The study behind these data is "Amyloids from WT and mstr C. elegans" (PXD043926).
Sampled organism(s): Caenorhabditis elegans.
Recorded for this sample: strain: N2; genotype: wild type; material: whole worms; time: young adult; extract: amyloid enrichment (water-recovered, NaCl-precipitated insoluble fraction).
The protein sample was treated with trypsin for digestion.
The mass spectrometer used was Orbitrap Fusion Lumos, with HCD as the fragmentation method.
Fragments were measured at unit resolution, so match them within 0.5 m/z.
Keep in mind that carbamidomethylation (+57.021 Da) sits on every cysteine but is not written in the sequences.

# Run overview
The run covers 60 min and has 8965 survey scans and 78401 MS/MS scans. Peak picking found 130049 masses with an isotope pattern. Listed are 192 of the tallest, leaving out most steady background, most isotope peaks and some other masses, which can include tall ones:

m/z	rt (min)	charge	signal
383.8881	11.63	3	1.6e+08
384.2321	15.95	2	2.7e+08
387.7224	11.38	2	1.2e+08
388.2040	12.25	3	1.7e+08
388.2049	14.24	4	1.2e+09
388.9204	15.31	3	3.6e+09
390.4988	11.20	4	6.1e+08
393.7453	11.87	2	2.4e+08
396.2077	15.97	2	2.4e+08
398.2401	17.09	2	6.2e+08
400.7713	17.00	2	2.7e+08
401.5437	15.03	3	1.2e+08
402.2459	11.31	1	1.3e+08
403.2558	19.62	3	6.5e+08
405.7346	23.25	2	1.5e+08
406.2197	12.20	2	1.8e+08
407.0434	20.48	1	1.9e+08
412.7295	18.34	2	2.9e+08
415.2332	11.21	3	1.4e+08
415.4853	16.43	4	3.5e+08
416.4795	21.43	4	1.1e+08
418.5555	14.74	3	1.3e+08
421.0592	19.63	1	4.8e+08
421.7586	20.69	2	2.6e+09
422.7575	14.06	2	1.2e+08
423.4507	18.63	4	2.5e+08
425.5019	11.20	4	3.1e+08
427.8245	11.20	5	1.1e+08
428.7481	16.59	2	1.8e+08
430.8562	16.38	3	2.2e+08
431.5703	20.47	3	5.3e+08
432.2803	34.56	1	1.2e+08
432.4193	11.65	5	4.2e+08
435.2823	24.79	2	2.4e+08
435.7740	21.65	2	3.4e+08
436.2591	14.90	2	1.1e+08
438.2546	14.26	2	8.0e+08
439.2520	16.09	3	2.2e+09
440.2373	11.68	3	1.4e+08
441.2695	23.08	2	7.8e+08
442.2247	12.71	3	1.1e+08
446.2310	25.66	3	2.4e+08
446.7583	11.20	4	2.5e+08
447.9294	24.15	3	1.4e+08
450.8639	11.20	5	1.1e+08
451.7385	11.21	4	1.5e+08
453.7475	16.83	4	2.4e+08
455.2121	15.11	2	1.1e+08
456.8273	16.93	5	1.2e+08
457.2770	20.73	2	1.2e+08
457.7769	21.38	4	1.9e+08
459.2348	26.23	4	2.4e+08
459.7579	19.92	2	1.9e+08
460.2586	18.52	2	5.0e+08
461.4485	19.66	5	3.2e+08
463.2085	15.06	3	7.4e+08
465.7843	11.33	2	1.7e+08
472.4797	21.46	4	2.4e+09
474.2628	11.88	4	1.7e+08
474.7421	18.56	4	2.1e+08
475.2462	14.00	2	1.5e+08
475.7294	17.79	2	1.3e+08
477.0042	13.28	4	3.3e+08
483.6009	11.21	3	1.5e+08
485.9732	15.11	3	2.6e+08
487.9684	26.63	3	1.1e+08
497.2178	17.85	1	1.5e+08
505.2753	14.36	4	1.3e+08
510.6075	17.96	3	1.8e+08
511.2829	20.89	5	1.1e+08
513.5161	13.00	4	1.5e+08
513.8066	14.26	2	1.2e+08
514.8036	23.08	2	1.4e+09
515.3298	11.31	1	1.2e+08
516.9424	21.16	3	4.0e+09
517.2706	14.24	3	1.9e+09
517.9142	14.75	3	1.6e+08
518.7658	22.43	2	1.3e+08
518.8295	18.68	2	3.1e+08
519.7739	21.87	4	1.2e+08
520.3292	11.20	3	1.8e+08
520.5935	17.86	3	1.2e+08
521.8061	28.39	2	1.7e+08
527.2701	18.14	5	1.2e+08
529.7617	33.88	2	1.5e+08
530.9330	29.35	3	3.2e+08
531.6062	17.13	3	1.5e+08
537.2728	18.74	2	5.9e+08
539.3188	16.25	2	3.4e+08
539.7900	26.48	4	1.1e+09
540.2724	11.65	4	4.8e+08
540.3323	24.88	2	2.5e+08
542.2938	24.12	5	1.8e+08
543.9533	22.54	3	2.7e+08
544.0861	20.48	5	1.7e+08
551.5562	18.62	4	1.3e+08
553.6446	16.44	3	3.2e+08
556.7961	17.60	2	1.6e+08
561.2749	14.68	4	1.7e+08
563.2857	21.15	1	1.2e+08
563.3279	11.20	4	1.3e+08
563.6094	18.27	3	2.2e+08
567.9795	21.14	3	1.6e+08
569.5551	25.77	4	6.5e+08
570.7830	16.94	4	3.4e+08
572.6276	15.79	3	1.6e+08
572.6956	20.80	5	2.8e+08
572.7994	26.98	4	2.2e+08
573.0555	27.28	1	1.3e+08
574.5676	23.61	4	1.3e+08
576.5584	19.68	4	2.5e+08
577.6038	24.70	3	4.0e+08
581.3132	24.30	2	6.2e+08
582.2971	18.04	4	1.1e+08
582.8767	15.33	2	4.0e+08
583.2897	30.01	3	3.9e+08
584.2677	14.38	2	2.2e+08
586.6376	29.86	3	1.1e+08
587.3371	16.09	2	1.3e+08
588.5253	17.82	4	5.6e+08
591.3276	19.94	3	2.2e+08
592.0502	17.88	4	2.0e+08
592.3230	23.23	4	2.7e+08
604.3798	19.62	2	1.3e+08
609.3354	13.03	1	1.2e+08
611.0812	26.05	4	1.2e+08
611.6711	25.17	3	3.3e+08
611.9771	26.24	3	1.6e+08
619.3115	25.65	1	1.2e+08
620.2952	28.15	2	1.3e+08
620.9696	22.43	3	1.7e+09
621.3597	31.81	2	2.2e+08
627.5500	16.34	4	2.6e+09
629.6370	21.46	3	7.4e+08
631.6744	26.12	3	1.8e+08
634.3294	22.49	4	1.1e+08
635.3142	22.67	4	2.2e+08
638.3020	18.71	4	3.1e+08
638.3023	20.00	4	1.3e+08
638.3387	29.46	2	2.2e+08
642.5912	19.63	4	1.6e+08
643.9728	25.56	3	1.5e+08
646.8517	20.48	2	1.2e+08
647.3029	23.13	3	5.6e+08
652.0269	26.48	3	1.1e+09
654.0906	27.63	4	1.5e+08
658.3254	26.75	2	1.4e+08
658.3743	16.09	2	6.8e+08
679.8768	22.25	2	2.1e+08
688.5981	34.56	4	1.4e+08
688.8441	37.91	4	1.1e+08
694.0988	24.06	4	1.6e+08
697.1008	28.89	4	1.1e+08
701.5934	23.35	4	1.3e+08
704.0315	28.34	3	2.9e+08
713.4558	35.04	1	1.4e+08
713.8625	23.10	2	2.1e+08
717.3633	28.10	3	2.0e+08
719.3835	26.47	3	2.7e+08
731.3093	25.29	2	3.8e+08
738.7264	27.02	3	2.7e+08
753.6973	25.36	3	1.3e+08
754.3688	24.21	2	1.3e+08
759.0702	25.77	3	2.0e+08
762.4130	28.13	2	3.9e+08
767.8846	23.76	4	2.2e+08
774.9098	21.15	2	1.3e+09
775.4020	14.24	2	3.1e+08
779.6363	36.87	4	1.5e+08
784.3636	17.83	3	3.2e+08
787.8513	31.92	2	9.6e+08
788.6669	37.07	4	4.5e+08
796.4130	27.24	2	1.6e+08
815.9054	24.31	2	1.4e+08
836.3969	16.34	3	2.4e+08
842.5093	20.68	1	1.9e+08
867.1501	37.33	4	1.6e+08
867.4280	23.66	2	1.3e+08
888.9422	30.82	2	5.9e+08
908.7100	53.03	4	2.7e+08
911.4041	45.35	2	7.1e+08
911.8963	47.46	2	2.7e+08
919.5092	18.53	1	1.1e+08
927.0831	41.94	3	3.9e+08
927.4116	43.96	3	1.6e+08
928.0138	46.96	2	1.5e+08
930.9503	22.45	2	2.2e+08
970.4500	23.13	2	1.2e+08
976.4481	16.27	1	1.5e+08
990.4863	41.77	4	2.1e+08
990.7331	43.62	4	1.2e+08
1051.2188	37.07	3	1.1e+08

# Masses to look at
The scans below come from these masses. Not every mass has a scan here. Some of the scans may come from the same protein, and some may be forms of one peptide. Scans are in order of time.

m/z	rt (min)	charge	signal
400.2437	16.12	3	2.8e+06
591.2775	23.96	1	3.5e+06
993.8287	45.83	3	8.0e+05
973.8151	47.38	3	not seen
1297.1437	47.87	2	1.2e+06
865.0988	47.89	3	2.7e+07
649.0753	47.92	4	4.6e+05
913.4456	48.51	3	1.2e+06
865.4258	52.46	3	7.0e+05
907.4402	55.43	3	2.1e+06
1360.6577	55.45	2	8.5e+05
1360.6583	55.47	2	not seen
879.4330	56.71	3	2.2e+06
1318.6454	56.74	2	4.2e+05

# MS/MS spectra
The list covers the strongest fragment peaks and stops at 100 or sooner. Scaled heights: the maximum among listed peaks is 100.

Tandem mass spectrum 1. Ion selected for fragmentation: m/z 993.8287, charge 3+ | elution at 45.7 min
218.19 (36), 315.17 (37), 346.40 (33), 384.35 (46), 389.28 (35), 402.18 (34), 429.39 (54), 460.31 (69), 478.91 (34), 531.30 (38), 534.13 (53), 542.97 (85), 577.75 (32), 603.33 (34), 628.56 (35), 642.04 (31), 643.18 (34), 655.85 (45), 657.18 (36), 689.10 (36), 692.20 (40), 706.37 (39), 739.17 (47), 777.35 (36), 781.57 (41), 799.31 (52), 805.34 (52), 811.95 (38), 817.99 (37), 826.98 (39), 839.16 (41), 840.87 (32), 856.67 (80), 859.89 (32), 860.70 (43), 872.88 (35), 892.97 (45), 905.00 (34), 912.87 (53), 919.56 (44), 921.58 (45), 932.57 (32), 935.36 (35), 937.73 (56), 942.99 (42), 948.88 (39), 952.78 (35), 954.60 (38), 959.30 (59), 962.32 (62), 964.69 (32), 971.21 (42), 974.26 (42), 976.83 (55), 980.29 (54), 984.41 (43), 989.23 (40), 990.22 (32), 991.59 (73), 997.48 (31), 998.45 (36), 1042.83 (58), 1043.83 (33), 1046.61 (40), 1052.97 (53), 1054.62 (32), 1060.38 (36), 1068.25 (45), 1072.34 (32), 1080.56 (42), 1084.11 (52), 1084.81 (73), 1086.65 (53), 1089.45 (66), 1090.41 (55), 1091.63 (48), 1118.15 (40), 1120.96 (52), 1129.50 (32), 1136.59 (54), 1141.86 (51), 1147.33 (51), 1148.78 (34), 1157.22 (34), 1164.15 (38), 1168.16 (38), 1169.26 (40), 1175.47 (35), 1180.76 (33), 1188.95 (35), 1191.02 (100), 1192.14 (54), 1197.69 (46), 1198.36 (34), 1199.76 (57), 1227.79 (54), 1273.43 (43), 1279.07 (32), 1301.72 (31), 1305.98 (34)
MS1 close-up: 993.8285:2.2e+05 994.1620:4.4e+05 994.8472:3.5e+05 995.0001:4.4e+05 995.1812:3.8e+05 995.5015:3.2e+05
Top candidate: QSKGNDLLVEIWQDYTTQEEAAAK[+43.0058]AK
Confidence: 25%
Next best: QSKGNDLLVEIWQDYTTQEEAAAKAK[+43.0058] (confidence 10%); anything else (confidence 65%)
The fragments leave the site open.
Protein: Myosin-4 (unc-54, P02566), if the peptide is right
What each peak is (first sequence): 218.19 (y2); 389.28 (y3); 460.31 (y4); 531.30 (y5); 860.70 (y8); 799.31 (y14++); 948.88 (y16++); 856.67 (b8); 1084.81 (b10); 1197.69 (b11)

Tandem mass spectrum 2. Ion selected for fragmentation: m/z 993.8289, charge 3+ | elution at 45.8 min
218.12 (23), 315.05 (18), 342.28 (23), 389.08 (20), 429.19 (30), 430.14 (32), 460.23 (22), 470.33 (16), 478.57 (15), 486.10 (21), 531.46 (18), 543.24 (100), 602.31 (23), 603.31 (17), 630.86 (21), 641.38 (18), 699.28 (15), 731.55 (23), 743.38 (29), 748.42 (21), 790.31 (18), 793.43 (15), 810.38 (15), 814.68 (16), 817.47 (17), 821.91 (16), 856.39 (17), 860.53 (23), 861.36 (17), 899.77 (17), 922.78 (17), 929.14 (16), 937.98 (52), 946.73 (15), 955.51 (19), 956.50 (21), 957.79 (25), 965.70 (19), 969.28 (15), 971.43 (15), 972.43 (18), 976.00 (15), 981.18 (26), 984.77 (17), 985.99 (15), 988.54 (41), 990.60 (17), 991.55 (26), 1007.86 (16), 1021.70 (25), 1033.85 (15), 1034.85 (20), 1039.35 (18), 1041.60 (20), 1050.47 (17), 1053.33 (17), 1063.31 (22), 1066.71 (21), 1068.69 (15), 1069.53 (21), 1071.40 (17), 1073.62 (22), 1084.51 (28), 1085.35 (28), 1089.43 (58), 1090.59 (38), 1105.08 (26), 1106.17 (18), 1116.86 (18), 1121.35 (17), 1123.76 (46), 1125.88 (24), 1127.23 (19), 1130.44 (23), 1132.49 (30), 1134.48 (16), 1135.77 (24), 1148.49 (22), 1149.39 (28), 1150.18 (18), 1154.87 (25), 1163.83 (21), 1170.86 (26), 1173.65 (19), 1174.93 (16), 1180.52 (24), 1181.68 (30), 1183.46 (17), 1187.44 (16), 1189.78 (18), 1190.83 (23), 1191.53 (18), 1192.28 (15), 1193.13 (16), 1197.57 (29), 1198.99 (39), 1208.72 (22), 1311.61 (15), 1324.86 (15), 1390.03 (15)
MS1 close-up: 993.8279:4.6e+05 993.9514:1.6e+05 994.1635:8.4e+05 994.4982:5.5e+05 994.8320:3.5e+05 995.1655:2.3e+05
Top candidate: QSKGNDLLVEIWQDYTTQEEAAAK[+43.0058]AK
Confidence: 80%
Next best: QSKGNDLLVEIWQDYTTQEEAAAKAK[+43.0058] (confidence 5%)
The fragments leave the site open.
Protein: Myosin-4 (unc-54, P02566)
What each peak is (first sequence): 218.12 (y2); 389.08 (y3); 460.23 (y4); 531.46 (y5); 602.31 (y6); 731.55 (y7); 988.54 (y9); 1089.43 (y10); 743.38 (b7); 856.39 (b8); 955.51 (b9); 1084.51 (b10); 543.24 (b10++); 1197.57 (b11); 1189.78 (b20++); 860.53 (y8 or y22+++); 1180.52 (b11-NH3 or b20-H2O++); 1090.59 (y10 iso1)

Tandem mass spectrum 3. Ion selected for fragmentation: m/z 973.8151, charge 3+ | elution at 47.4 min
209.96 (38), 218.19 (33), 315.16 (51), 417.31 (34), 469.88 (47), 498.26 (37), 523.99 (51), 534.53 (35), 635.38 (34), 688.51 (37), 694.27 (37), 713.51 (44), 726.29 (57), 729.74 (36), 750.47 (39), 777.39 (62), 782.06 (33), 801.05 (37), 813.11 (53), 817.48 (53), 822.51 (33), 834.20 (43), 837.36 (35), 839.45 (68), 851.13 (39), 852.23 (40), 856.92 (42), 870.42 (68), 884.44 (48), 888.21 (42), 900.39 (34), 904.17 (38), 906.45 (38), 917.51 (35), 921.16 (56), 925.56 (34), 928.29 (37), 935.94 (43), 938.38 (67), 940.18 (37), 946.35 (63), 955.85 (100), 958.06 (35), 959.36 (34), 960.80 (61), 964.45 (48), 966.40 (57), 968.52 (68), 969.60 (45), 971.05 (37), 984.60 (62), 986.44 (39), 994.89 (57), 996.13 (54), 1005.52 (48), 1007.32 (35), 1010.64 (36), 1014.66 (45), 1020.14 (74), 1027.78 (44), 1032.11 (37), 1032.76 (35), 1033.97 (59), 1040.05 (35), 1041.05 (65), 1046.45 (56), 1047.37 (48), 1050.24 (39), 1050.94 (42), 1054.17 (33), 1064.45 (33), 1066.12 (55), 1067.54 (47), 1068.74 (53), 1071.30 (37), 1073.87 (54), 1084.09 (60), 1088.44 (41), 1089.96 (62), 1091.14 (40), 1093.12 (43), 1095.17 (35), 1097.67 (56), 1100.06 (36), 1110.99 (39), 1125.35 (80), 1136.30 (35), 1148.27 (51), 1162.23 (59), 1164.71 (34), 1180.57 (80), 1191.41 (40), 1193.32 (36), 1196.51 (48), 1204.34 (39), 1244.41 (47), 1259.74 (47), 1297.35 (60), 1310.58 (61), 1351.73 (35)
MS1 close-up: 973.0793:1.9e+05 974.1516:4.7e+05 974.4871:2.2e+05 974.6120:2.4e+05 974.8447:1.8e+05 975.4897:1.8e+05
Top candidate: [-17.0265]-QSKGNDLLVEIWQDYTTQEEAAAKAK
Confidence: 99%
Protein: Myosin-4 (unc-54, P02566)
What each peak is: 218.19 (y2); 417.31 (y4); 817.48 (y8); 1046.45 (y10); 1310.58 (y12); 713.51 (y13++); 777.39 (y14++); 870.42 (y15++); 1041.05 (y18++); 1097.67 (y19++); 1297.35 (y23++); 498.26 (b5); 726.29 (b7); 839.45 (b8); 938.38 (b9); 1067.54 (b10); 1180.57 (b11); 1351.73 (b24++)

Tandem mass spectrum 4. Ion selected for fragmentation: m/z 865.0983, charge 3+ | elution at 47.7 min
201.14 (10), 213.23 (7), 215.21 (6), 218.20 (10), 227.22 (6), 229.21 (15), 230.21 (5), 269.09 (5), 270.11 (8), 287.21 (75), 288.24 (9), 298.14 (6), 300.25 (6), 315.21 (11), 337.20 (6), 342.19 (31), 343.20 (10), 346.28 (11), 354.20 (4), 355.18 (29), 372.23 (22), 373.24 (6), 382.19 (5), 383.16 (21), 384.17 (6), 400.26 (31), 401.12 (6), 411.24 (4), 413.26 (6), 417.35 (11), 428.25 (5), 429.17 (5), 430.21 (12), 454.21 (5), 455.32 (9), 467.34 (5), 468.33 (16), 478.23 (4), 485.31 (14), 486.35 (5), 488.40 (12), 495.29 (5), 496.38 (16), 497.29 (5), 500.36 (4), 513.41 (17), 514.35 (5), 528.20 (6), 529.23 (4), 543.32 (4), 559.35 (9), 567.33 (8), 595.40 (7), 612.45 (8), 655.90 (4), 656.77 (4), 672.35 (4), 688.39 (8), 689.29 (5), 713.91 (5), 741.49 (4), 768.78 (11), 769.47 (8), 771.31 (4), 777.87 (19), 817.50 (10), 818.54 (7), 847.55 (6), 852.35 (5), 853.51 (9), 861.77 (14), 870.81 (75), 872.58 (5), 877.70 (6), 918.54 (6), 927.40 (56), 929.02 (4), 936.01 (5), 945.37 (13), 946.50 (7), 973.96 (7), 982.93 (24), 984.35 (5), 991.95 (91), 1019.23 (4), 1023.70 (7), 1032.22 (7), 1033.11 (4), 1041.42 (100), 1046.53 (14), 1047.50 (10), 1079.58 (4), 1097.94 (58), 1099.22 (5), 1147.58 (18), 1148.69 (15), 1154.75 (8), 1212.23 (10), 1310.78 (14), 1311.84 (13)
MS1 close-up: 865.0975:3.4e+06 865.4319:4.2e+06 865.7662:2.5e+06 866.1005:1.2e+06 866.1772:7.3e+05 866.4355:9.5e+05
Relative to scan 3, the neutral mass is about 326.15 Da lighter. The peaks in common include scan 3's y4, y8, y10, y12, y14++, y15++, y18++ and y19++. Moved by the same mass: scan 3's b7 to 400.26 (b4 here), b8 to 513.41 (b5 here), b9 to 612.45 (b6 here), b10 to 741.49 (b7 here).
Top candidate: GNDLLVEIWQDYTTQEEAAAKAK
Confidence: 98%
Protein: Myosin-4 (unc-54, P02566)
What each peak is: 218.20 (y2); 346.28 (y3); 417.35 (y4); 488.40 (y5); 559.35 (y6); 688.39 (y7); 817.50 (y8); 1046.53 (y10); 1147.58 (y11); 1310.78 (y12); 777.87 (y14++); 870.81 (y15++); 927.40 (y16++); 991.95 (y17++); 1041.42 (y18++); 1097.94 (y19++); 287.21 (b3); 400.26 (b4); 513.41 (b5); 612.45 (b6); 741.49 (b7); 270.11 (b3-NH3); 383.16 (b4-NH3); 495.29 (b5-H2O); 496.38 (b5-NH3); 595.40 (b6-NH3); 372.23 (a4); 485.31 (a5); 384.17 (b4-NH3 iso1); 401.12 (b4 iso1); 497.29 (b5-NH3 iso1); 514.35 (b5 iso1); 818.54 (y8 iso1); 1047.50 (y10 iso1); 1148.69 (y11 iso1); 1311.84 (y12 iso1)

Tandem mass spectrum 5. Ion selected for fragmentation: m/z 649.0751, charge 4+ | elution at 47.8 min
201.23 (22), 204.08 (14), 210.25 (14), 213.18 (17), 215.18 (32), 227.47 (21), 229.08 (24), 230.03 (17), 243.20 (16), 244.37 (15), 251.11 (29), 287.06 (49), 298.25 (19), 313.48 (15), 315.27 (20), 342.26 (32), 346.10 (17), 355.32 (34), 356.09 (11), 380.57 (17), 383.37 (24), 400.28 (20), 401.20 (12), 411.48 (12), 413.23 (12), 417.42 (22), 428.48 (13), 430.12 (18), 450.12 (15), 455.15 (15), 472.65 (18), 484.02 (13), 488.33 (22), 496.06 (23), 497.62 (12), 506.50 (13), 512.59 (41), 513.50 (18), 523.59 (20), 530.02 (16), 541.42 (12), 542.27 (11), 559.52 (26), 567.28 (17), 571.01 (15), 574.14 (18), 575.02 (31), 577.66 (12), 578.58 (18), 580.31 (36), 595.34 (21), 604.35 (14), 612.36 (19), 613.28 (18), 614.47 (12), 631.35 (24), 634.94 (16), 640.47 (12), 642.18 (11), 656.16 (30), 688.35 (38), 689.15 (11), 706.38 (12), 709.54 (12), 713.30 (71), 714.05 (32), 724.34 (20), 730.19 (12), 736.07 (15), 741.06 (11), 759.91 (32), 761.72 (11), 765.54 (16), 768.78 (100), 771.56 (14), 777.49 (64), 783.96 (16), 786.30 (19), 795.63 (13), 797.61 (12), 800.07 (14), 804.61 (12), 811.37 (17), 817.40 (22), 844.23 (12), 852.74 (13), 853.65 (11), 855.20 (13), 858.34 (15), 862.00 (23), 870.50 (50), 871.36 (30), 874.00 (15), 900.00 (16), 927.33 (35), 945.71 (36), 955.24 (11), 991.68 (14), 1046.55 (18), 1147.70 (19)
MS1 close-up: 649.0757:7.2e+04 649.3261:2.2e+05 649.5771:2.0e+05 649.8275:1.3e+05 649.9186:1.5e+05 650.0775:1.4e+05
The same neutral mass as scan 4, in a different charge state and at about the same time. Recurring here: scan 4's y7, y8, y10, y11, y14++, y15++, y16++ and y17++.
Top candidate: GNDLLVEIWQDYTTQEEAAAKAK
Confidence: 99%
Protein: Myosin-4 (unc-54, P02566)
What each peak is: 346.10 (y3); 417.42 (y4); 488.33 (y5); 559.52 (y6); 688.35 (y7); 817.40 (y8); 945.71 (y9); 1046.55 (y10); 1147.70 (y11); 656.16 (y12++); 713.30 (y13++); 777.49 (y14++); 870.50 (y15++); 927.33 (y16++); 991.68 (y17++); 287.06 (b3); 400.28 (b4); 612.36 (b6); 541.42 (y6-H2O); 689.15 (y7 iso1)

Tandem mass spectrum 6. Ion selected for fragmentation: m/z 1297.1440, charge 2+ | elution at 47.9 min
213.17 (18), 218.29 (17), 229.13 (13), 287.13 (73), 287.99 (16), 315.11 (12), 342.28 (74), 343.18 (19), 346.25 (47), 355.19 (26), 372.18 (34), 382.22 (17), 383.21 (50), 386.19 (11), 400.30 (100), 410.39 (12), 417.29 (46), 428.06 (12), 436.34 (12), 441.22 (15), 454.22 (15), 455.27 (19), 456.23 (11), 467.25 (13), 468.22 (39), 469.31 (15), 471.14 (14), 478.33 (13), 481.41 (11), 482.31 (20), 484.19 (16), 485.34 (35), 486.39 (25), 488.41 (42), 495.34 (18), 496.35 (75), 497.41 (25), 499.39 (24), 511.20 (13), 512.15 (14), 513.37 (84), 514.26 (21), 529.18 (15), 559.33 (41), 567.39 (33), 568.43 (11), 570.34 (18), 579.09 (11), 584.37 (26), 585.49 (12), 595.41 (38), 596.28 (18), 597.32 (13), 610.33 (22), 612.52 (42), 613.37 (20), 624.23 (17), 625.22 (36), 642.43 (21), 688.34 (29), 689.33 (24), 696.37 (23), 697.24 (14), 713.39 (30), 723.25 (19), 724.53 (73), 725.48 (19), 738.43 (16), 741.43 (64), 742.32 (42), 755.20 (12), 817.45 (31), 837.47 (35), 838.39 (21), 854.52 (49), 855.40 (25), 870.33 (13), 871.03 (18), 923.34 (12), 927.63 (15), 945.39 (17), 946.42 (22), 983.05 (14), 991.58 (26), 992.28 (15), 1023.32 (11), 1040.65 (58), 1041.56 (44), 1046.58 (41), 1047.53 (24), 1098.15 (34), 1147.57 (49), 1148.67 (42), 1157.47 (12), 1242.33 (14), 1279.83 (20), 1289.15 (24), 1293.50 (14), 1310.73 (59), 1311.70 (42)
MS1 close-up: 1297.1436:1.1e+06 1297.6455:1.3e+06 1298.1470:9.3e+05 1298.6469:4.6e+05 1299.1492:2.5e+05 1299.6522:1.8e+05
The same neutral mass as scan 4, at another charge and at about the same time. The peaks in common include scan 4's y5, y6, y7, y8, y10, y11, y12 and y17++.
Top candidate: GNDLLVEIWQDYTTQEEAAAKAK
Confidence: 99%
Protein: Myosin-4 (unc-54, P02566)
What each peak is: 218.29 (y2); 346.25 (y3); 417.29 (y4); 488.41 (y5); 559.33 (y6); 688.34 (y7); 817.45 (y8); 1046.58 (y10); 1147.57 (y11); 1310.73 (y12); 991.58 (y17++); 287.13 (b3); 400.30 (b4); 513.37 (b5); 612.52 (b6); 741.43 (b7); 854.52 (b8); 1040.65 (b9); 382.22 (b4-H2O); 383.21 (b4-NH3); 495.34 (b5-H2O); 496.35 (b5-NH3); 595.41 (b6-NH3); 837.47 (b8-NH3); 485.34 (a5); 584.37 (a6); 713.39 (a7 or y13++); 497.41 (b5-NH3 iso1); 514.26 (b5 iso1); 596.28 (b6-NH3 iso1); 613.37 (b6 iso1); 838.39 (b8-NH3 iso1); 855.40 (b8 iso1); 1041.56 (b9 iso1); 1047.53 (y10 iso1); 1148.67 (y11 iso1); 1311.70 (y12 iso1)

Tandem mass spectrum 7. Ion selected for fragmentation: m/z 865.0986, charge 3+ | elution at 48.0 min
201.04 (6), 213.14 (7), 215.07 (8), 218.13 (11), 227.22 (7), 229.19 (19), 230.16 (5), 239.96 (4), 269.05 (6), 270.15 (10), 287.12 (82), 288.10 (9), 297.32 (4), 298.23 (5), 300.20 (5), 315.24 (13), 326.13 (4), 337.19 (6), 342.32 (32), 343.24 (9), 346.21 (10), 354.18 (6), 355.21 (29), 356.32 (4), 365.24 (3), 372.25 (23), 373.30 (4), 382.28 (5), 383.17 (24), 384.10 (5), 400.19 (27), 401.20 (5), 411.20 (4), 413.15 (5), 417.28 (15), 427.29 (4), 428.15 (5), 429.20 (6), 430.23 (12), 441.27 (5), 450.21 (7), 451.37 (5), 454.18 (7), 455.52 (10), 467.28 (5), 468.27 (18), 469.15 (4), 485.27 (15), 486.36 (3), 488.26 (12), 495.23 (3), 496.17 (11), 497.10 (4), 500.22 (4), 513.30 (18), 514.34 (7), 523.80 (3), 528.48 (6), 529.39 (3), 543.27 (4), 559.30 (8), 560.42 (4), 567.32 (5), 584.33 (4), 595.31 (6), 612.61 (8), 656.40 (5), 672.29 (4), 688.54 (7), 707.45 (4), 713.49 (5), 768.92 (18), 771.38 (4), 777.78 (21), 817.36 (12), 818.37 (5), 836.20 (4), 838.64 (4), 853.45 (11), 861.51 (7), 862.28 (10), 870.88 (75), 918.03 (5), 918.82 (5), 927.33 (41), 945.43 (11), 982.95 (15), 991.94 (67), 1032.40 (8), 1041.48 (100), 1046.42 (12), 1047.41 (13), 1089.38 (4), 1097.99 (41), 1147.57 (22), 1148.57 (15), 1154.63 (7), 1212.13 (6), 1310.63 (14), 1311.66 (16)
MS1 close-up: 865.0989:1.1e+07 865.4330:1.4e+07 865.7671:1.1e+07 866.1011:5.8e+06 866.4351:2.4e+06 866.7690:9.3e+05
The same neutral mass as scan 6, at another charge and at about the same time. Shared peaks include scan 6's y4, y5, y6, y8, y10, y11, y12 and y17++.
Top candidate: GNDLLVEIWQDYTTQEEAAAKAK
Confidence: 99%
Protein: Myosin-4 (unc-54, P02566)
What each peak is: 218.13 (y2); 346.21 (y3); 417.28 (y4); 488.26 (y5); 559.30 (y6); 817.36 (y8); 945.43 (y9); 1046.42 (y10); 523.80 (y10++); 1147.57 (y11); 1310.63 (y12); 777.78 (y14++); 870.88 (y15++); 927.33 (y16++); 991.94 (y17++); 1041.48 (y18++); 1097.99 (y19++); 287.12 (b3); 400.19 (b4); 513.30 (b5); 269.05 (b3-H2O); 270.15 (b3-NH3); 495.23 (b5-H2O); 496.17 (b5-NH3); 595.31 (b6-NH3); 485.27 (a5); 383.17 (b4-NH3 or y11+++); 982.95 (y17-NH3++ or y17-H2O++); 401.20 (b4 iso1); 497.10 (b5-NH3 iso1); 514.34 (b5 iso1); 560.42 (y6 iso1); 818.37 (y8 iso1); 1148.57 (y11 iso1)

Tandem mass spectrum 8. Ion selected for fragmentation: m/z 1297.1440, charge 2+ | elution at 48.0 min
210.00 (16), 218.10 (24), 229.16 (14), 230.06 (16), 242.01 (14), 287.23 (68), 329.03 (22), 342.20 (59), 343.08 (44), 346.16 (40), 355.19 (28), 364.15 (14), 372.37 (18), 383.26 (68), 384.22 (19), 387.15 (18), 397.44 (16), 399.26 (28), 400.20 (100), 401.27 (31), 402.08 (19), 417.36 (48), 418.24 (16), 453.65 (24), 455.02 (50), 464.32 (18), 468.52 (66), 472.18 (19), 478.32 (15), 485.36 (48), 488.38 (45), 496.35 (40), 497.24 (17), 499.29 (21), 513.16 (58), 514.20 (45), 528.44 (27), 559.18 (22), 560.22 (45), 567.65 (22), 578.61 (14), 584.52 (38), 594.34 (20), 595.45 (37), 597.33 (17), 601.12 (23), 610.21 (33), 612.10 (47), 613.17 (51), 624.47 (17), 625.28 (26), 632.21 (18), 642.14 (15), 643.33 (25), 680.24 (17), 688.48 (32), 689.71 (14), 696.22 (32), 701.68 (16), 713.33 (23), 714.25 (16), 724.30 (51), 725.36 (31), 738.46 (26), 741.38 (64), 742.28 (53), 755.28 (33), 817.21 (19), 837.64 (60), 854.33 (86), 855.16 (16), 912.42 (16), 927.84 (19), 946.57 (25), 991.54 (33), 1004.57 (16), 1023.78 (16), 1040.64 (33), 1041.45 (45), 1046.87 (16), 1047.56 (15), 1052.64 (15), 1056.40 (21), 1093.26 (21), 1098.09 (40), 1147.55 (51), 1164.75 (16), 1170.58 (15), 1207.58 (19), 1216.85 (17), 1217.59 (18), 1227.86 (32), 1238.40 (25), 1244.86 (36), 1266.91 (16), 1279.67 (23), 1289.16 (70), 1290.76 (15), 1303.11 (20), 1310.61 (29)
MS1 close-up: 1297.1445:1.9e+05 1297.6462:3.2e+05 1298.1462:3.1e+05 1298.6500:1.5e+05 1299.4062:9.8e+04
The same precursor as scan 6 and at about the same time. Shared peaks include scan 6's y3, y4, y5, y6, y7, y11, y12 and y17++.
Top candidate: GNDLLVEIWQDYTTQEEAAAKAK
Confidence: 99%
Protein: Myosin-4 (unc-54, P02566)
What each peak is: 218.10 (y2); 346.16 (y3); 417.36 (y4); 488.38 (y5); 559.18 (y6); 688.48 (y7); 1147.55 (y11); 1310.61 (y12); 991.54 (y17++); 287.23 (b3); 400.20 (b4); 513.16 (b5); 612.10 (b6); 741.38 (b7); 854.33 (b8); 1040.64 (b9); 399.26 (y4-H2O); 594.34 (b6-H2O); 724.30 (b7-NH3); 713.33 (a7 or y13++); 401.27 (b4 iso1); 418.24 (y4 iso1); 725.36 (b7-NH3 iso1); 855.16 (b8 iso1)

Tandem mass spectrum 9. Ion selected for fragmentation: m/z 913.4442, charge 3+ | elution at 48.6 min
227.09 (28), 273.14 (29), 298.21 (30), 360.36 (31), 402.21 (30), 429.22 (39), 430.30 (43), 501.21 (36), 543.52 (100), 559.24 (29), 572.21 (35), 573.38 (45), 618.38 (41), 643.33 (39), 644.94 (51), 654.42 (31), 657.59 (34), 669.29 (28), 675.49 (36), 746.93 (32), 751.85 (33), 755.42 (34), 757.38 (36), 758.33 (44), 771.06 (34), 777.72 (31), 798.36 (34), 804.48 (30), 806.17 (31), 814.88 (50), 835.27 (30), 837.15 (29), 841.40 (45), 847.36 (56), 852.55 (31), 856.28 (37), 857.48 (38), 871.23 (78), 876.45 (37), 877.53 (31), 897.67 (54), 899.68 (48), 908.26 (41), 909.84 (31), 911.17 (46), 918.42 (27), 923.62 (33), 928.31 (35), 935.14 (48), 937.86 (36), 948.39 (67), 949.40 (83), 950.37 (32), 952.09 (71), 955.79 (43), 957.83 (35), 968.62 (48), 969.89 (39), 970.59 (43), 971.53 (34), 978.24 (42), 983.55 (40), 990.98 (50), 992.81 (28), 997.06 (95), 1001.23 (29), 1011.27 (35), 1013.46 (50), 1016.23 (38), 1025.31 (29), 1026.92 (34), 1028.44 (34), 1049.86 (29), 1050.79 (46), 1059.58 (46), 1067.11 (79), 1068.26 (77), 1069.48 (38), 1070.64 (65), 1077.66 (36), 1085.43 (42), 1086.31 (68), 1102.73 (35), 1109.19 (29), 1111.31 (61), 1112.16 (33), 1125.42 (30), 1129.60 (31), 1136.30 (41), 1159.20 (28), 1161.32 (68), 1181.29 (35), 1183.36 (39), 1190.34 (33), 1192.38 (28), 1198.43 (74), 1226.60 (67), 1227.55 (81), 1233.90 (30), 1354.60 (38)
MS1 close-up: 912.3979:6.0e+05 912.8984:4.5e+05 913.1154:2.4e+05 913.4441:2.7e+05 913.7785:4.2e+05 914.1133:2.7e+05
Top candidate: QSKGN[+0.9840]DLLVEIWQDYTTQEEAAAK
Confidence: 70%
Next best: Q[+0.9840]SKGNDLLVEIWQDYTTQEEAAAK (confidence 30%)
The fragments leave the site open.
Protein: Myosin-4 (unc-54, P02566)
What each peak is (first sequence): 360.36 (y4); 618.38 (y6); 847.36 (y8); 948.39 (y9); 1111.31 (y10); 1226.60 (y11); 1354.60 (y12); 771.06 (y13++); 857.48 (b8); 1085.43 (b10); 997.06 (b17++); 1125.42 (b19++); 1190.34 (b20++); 669.29 (y12-NH3++ or y12-H2O++); 1198.43 (b11 or y21++)

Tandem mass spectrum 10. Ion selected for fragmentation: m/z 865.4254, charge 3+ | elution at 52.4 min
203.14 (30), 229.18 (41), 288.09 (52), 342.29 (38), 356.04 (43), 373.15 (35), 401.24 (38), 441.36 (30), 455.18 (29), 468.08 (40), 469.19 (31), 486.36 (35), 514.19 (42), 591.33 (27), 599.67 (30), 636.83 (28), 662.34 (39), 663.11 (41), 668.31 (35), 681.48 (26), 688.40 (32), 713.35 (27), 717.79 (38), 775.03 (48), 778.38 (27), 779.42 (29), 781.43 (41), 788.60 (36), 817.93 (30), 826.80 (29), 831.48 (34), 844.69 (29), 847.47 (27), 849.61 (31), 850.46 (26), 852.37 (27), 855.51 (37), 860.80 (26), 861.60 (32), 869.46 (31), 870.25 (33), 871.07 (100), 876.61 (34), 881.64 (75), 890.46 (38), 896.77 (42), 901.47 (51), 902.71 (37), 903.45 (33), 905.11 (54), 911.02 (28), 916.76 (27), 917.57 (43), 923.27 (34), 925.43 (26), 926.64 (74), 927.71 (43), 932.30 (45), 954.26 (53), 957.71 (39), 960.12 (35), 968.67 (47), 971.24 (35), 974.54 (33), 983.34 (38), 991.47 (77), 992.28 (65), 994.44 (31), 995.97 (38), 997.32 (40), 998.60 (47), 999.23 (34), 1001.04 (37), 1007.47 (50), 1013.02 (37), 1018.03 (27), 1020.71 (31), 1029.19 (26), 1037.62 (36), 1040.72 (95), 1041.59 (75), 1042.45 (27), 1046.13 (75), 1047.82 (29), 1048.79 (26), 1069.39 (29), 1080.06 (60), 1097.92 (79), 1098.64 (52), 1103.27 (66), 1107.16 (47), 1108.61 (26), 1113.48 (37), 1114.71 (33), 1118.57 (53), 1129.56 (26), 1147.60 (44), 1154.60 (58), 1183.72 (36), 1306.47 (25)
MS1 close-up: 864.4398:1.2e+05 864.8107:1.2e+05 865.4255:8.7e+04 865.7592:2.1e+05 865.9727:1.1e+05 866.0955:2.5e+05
Compared with scan 7, the neutral mass is about 0.98 Da heavier. The peaks in common include that scan's y11, y17++ and y19++.
Top candidate: GN[+0.9840]DLLVEIWQDYTTQEEAAAKAK
Confidence: 98%
Protein: Myosin-4 (unc-54, P02566)
What each peak is: 688.40 (y7); 1147.60 (y11); 713.35 (y13++); 991.47 (y17++); 1097.92 (y19++); 288.09 (b3); 401.24 (b4); 514.19 (b5); 855.51 (b8); 775.03 (b13++); 954.26 (b16++); 1129.56 (y11-H2O)

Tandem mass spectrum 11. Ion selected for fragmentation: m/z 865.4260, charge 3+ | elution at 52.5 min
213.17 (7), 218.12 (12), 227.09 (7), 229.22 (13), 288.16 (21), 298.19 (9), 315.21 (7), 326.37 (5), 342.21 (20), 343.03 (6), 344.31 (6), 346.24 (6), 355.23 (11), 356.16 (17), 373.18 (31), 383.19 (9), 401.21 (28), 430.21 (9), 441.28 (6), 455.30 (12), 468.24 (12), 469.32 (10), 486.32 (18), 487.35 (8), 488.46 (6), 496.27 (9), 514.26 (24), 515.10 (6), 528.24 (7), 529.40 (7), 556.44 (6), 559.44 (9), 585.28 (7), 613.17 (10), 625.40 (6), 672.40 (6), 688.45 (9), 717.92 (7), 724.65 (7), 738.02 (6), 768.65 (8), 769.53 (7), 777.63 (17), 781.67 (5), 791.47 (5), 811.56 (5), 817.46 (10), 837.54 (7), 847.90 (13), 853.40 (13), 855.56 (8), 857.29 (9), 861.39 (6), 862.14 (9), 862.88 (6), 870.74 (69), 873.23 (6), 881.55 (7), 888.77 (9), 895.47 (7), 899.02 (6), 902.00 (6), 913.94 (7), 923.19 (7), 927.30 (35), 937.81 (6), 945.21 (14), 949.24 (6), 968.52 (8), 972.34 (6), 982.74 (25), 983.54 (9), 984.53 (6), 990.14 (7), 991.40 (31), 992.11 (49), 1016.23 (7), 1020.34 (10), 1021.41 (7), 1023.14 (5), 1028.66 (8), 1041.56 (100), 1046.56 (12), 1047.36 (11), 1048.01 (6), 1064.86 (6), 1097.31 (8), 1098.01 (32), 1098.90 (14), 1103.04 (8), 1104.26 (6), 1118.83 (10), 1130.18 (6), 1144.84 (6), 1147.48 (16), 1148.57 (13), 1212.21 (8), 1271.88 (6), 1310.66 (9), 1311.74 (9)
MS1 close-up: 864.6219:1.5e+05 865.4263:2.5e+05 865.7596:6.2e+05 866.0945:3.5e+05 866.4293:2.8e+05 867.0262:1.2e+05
Same precursor as scan 10 and at about the same time. Recurring here: scan 10's b3, b4, b5, b8, y7, y11, y17++ and y19++.
Top candidate: GN[+0.9840]DLLVEIWQDYTTQEEAAAKAK
Confidence: 98%
Protein: Myosin-4 (unc-54, P02566)
What each peak is: 218.12 (y2); 346.24 (y3); 559.44 (y6); 688.45 (y7); 817.46 (y8); 1046.56 (y10); 1147.48 (y11); 1310.66 (y12); 777.63 (y14++); 870.74 (y15++); 927.30 (y16++); 991.40 (y17++); 1098.01 (y19++); 288.16 (b3); 401.21 (b4); 514.26 (b5); 855.56 (b8); 1041.56 (b9); 383.19 (b4-H2O); 496.27 (b5-H2O); 837.54 (b8-H2O); 373.18 (a4); 515.10 (b5 iso1); 1148.57 (y11 iso1); 1311.74 (y12 iso1)

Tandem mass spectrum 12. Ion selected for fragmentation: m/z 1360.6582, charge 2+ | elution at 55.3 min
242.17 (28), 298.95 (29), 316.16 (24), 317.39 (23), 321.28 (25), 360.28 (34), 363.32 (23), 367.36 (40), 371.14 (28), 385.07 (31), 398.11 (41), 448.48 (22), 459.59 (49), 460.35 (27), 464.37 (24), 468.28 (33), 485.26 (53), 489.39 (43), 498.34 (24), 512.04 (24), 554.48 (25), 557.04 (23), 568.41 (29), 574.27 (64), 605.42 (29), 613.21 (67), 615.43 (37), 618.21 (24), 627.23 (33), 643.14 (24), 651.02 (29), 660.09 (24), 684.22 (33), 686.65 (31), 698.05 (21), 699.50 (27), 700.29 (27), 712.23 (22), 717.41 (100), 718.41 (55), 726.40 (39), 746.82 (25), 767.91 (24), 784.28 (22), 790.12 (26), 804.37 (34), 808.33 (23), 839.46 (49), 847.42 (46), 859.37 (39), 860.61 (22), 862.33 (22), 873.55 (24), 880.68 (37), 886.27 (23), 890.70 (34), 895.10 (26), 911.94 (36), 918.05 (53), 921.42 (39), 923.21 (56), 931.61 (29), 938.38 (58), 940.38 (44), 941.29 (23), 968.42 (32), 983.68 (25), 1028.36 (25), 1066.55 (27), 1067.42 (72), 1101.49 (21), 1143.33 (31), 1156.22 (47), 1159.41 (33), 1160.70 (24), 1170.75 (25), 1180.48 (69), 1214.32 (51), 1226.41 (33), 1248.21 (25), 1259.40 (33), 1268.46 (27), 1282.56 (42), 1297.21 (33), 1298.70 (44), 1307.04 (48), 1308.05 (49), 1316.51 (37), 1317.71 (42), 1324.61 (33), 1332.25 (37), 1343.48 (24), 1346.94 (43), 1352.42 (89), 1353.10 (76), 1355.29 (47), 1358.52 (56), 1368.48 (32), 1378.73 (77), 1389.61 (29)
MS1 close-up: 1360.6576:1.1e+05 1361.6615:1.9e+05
Against scan 3, this peptide measures about 199.12 Da lighter. Shared peaks include scan 3's b5, b7, b8, b9, b10 and b11. Moved by the same mass: that scan's y8 to 618.21 (y6 here), y10 to 847.42 (y8 here).
Top candidate: [-17.0265]-QSKGNDLLVEIWQDYTTQEEAAAK
Confidence: 99%
Protein: Myosin-4 (unc-54, P02566)
What each peak is: 360.28 (y4); 489.39 (y5); 618.21 (y6); 847.42 (y8); 1226.41 (y11); 498.34 (b5); 613.21 (b6); 726.40 (b7); 839.46 (b8); 938.38 (b9); 1067.42 (b10); 1180.48 (b11); 921.42 (b9-NH3); 298.95 (a3)

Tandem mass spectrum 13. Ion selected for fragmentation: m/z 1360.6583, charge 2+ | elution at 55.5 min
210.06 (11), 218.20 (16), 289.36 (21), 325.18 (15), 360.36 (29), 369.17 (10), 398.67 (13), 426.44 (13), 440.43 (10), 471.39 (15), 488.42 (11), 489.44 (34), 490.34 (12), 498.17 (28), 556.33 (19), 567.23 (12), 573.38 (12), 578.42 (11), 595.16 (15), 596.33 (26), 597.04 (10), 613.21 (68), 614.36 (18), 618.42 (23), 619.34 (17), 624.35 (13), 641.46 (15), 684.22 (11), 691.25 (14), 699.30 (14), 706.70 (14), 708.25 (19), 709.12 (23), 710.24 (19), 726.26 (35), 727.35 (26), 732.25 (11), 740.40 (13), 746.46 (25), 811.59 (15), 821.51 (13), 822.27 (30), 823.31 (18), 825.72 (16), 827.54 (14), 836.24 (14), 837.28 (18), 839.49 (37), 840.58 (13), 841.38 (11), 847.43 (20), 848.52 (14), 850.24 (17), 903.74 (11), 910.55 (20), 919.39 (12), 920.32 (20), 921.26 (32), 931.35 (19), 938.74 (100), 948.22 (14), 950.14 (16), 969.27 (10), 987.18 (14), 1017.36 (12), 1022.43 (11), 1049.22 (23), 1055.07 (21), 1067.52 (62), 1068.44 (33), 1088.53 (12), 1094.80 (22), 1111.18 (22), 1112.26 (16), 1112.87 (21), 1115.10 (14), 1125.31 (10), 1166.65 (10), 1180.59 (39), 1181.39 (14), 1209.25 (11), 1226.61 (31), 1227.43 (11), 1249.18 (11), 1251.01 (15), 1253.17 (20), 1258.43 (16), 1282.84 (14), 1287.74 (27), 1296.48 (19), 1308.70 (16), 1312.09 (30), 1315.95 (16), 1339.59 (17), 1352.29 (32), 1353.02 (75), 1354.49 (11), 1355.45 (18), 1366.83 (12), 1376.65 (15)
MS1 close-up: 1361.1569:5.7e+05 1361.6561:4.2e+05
Same precursor as scan 12 and at about the same time. Shared peaks include scan 12's b9, b10, b11, y4, y5, y6, y8 and y11.
Top candidate: [-17.0265]-QSKGNDLLVEIWQDYTTQEEAAAK
Confidence: 99%
Protein: Myosin-4 (unc-54, P02566)
What each peak is: 218.20 (y2); 289.36 (y3); 360.36 (y4); 489.44 (y5); 618.42 (y6); 746.46 (y7); 847.43 (y8); 1226.61 (y11); 1354.49 (y12); 827.54 (y14++); 498.17 (b5); 613.21 (b6); 726.26 (b7); 839.49 (b8); 938.74 (b9); 1067.52 (b10); 1180.59 (b11); 1366.83 (b12); 595.16 (b6-H2O); 596.33 (b6-NH3); 708.25 (b7-H2O); 821.51 (b8-H2O); 910.55 (a9); 490.34 (y5 iso1); 614.36 (b6 iso1); 840.58 (b8 iso1); 1068.44 (b10 iso1); 1181.39 (b11 iso1); 1227.43 (y11 iso1)

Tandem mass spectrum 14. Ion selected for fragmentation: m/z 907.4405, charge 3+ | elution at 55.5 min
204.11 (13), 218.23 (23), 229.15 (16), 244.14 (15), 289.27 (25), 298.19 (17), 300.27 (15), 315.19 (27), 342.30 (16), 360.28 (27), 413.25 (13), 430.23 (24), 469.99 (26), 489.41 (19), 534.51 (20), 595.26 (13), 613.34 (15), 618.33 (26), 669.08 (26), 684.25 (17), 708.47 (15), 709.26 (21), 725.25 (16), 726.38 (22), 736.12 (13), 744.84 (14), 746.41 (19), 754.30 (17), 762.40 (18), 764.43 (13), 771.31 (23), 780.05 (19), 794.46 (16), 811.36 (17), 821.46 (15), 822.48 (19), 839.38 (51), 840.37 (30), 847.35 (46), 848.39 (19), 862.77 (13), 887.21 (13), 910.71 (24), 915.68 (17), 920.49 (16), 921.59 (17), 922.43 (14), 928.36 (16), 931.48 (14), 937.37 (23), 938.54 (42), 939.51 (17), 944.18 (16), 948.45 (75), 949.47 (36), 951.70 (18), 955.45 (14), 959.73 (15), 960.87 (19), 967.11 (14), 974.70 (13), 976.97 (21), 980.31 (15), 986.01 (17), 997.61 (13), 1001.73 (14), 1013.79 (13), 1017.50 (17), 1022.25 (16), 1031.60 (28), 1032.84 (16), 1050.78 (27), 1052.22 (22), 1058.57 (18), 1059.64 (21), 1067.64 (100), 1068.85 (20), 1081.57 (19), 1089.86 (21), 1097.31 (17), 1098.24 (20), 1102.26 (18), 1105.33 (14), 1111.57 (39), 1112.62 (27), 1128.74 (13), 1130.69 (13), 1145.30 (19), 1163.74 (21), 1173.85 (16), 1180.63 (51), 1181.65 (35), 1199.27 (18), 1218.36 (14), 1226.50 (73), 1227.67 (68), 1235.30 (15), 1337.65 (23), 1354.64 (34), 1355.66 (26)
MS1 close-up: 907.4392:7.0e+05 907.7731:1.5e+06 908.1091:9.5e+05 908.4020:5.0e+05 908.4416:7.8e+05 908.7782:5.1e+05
Same neutral mass as scan 12, at another charge and at about the same time. The peaks in common include that scan's b9, b10, b11, y4, y5, y6, y8 and y11.
Top candidate: [-17.0265]-QSKGNDLLVEIWQDYTTQEEAAAK
Confidence: 99%
Protein: Myosin-4 (unc-54, P02566)
What each peak is: 218.23 (y2); 289.27 (y3); 360.28 (y4); 489.41 (y5); 618.33 (y6); 746.41 (y7); 847.35 (y8); 948.45 (y9); 1111.57 (y10); 1226.50 (y11); 1354.64 (y12); 613.34 (b6); 726.38 (b7); 839.38 (b8); 938.54 (b9); 469.99 (b9++); 1067.64 (b10); 534.51 (b10++); 1180.63 (b11); 887.21 (b15++); 1052.22 (b18++); 931.48 (y9-NH3); 595.26 (b6-H2O); 821.46 (b8-H2O); 920.49 (b9-H2O); 840.37 (b8 iso1); 848.39 (y8 iso1); 939.51 (b9 iso1); 949.47 (y9 iso1); 1112.62 (y10 iso1); 1181.65 (b11 iso1); 1227.67 (y11 iso1); 1355.66 (y12 iso1)

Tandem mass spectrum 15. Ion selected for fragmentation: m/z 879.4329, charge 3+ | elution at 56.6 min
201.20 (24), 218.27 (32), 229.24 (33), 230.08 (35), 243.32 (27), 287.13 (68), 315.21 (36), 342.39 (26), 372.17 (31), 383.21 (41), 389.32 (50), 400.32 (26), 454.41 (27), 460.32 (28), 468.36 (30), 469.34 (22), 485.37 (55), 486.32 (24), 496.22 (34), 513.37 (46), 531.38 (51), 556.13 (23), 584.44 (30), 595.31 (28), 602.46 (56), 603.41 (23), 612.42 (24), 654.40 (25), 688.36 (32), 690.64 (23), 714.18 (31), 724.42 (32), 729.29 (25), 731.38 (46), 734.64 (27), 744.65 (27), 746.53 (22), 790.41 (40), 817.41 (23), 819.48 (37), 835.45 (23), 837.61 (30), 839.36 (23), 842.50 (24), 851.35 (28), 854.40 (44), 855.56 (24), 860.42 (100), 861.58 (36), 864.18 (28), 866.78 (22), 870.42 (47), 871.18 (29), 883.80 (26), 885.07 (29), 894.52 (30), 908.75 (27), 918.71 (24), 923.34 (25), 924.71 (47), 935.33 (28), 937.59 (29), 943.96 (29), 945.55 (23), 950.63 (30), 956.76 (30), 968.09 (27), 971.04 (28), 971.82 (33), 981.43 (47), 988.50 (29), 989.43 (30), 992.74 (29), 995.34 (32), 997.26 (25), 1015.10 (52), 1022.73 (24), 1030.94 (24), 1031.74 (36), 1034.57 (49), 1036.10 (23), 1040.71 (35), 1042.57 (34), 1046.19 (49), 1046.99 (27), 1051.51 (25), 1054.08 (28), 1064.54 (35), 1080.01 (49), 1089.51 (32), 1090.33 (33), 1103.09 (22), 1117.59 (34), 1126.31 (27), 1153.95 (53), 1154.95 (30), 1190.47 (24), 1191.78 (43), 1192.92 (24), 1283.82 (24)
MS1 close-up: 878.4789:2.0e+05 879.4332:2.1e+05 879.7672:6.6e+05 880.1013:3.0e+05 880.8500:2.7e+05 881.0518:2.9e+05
Relative to scan 7, this peptide measures about 43.00 Da heavier. Shared peaks include that scan's b3, b4 and y2. Shifted by that mass: scan 7's y3 to 389.32, y4 to 460.32, y5 to 531.38, y6 to 602.46, y8 to 860.42.
Top candidate: GNDLLVEIWQDYTTQEEAAAK[+43.0058]AK
Confidence: 90%
Protein: Myosin-4 (unc-54, P02566)
What each peak is: 218.27 (y2); 389.32 (y3); 460.32 (y4); 531.38 (y5); 602.46 (y6); 731.38 (y7); 860.42 (y8); 988.50 (y9); 1089.51 (y10); 1190.47 (y11); 287.13 (b3); 400.32 (b4); 612.42 (b6); 854.40 (b8); 1040.71 (b9); 1283.82 (b11); 842.50 (y8-H2O); 513.37 (b5 or y5-H2O); 584.44 (y6-H2O or a6); 595.31 (b6-NH3 or y15+++); 603.41 (y6 iso1); 855.56 (b8 iso1); 861.58 (y8 iso1)

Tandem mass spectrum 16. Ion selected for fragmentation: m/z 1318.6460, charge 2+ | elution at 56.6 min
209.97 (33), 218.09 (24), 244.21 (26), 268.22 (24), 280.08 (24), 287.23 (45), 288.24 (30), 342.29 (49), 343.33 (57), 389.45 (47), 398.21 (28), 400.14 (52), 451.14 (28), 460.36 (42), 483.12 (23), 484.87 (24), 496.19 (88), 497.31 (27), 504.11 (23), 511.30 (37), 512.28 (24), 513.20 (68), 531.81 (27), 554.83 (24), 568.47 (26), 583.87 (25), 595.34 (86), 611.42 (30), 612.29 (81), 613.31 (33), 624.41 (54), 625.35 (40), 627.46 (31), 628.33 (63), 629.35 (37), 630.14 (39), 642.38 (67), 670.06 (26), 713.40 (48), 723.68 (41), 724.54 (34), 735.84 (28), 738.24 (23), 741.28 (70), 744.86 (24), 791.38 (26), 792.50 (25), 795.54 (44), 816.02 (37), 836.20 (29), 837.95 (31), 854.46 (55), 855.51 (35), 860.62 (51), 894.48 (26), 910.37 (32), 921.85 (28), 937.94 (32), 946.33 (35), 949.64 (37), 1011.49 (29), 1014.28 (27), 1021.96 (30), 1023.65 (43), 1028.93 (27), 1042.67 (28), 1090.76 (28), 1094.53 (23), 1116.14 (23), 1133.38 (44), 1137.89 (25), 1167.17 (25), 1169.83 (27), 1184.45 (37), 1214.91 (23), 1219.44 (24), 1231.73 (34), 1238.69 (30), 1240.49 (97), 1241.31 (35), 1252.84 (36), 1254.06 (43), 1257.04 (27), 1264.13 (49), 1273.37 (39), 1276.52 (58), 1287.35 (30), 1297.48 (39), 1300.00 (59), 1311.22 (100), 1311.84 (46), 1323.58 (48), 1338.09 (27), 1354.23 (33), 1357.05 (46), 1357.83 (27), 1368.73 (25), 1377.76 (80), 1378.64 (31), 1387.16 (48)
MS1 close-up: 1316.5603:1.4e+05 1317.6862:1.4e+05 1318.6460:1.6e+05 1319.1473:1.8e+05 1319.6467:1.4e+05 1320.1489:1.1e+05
Same neutral mass as scan 15, in a different charge state and at about the same time. A modification may sit on another residue here, which would move the fragments between the two sites. Shared peaks include that scan's b4, b6, b8 and y4.
Top candidate: GNDLLVEIWQDYTTQEEAAAKAK[+43.0058]
Confidence: 75%
Next best: GNDLLVEIWQDYTTQEEAAAK[+43.0058]AK (confidence 15%)
The fragments leave the site open.
Protein: Myosin-4 (unc-54, P02566)
What each peak is (first sequence): 460.36 (y4); 400.14 (b4); 513.20 (b5); 612.29 (b6); 741.28 (b7); 854.46 (b8); 496.19 (b5-NH3); 497.31 (b5-NH3 iso1); 613.31 (b6 iso1); 855.51 (b8 iso1)

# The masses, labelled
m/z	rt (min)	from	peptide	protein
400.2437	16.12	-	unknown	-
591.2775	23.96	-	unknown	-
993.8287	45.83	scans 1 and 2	QSKGNDLLVEIWQDYTTQEEAAAK[+43.0058]AK (site uncertain)	unc-54
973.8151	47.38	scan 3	[-17.0265]-QSKGNDLLVEIWQDYTTQEEAAAKAK	unc-54
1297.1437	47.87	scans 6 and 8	GNDLLVEIWQDYTTQEEAAAKAK	unc-54
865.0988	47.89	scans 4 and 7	GNDLLVEIWQDYTTQEEAAAKAK	unc-54
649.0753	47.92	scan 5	GNDLLVEIWQDYTTQEEAAAKAK	unc-54
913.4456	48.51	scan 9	QSKGN[+0.9840]DLLVEIWQDYTTQEEAAAK (site uncertain)	unc-54
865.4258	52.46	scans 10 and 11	GN[+0.9840]DLLVEIWQDYTTQEEAAAKAK	unc-54
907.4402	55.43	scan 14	[-17.0265]-QSKGNDLLVEIWQDYTTQEEAAAK	unc-54
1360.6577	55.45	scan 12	[-17.0265]-QSKGNDLLVEIWQDYTTQEEAAAK	unc-54
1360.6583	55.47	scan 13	[-17.0265]-QSKGNDLLVEIWQDYTTQEEAAAK	unc-54
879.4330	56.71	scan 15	GNDLLVEIWQDYTTQEEAAAK[+43.0058]AK	unc-54
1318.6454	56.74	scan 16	GNDLLVEIWQDYTTQEEAAAKAK[+43.0058] (site uncertain)	unc-54

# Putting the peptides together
- Scans 2, 3, 4, 5, 6, 7, 8, 9, 10, 11, 12, 13, 14, 15 and 16: 3 peptides of Myosin-4 (unc-54, P02566). These scans cover residues 611-636 of its 1963 residues. Scan 1 may belong here too.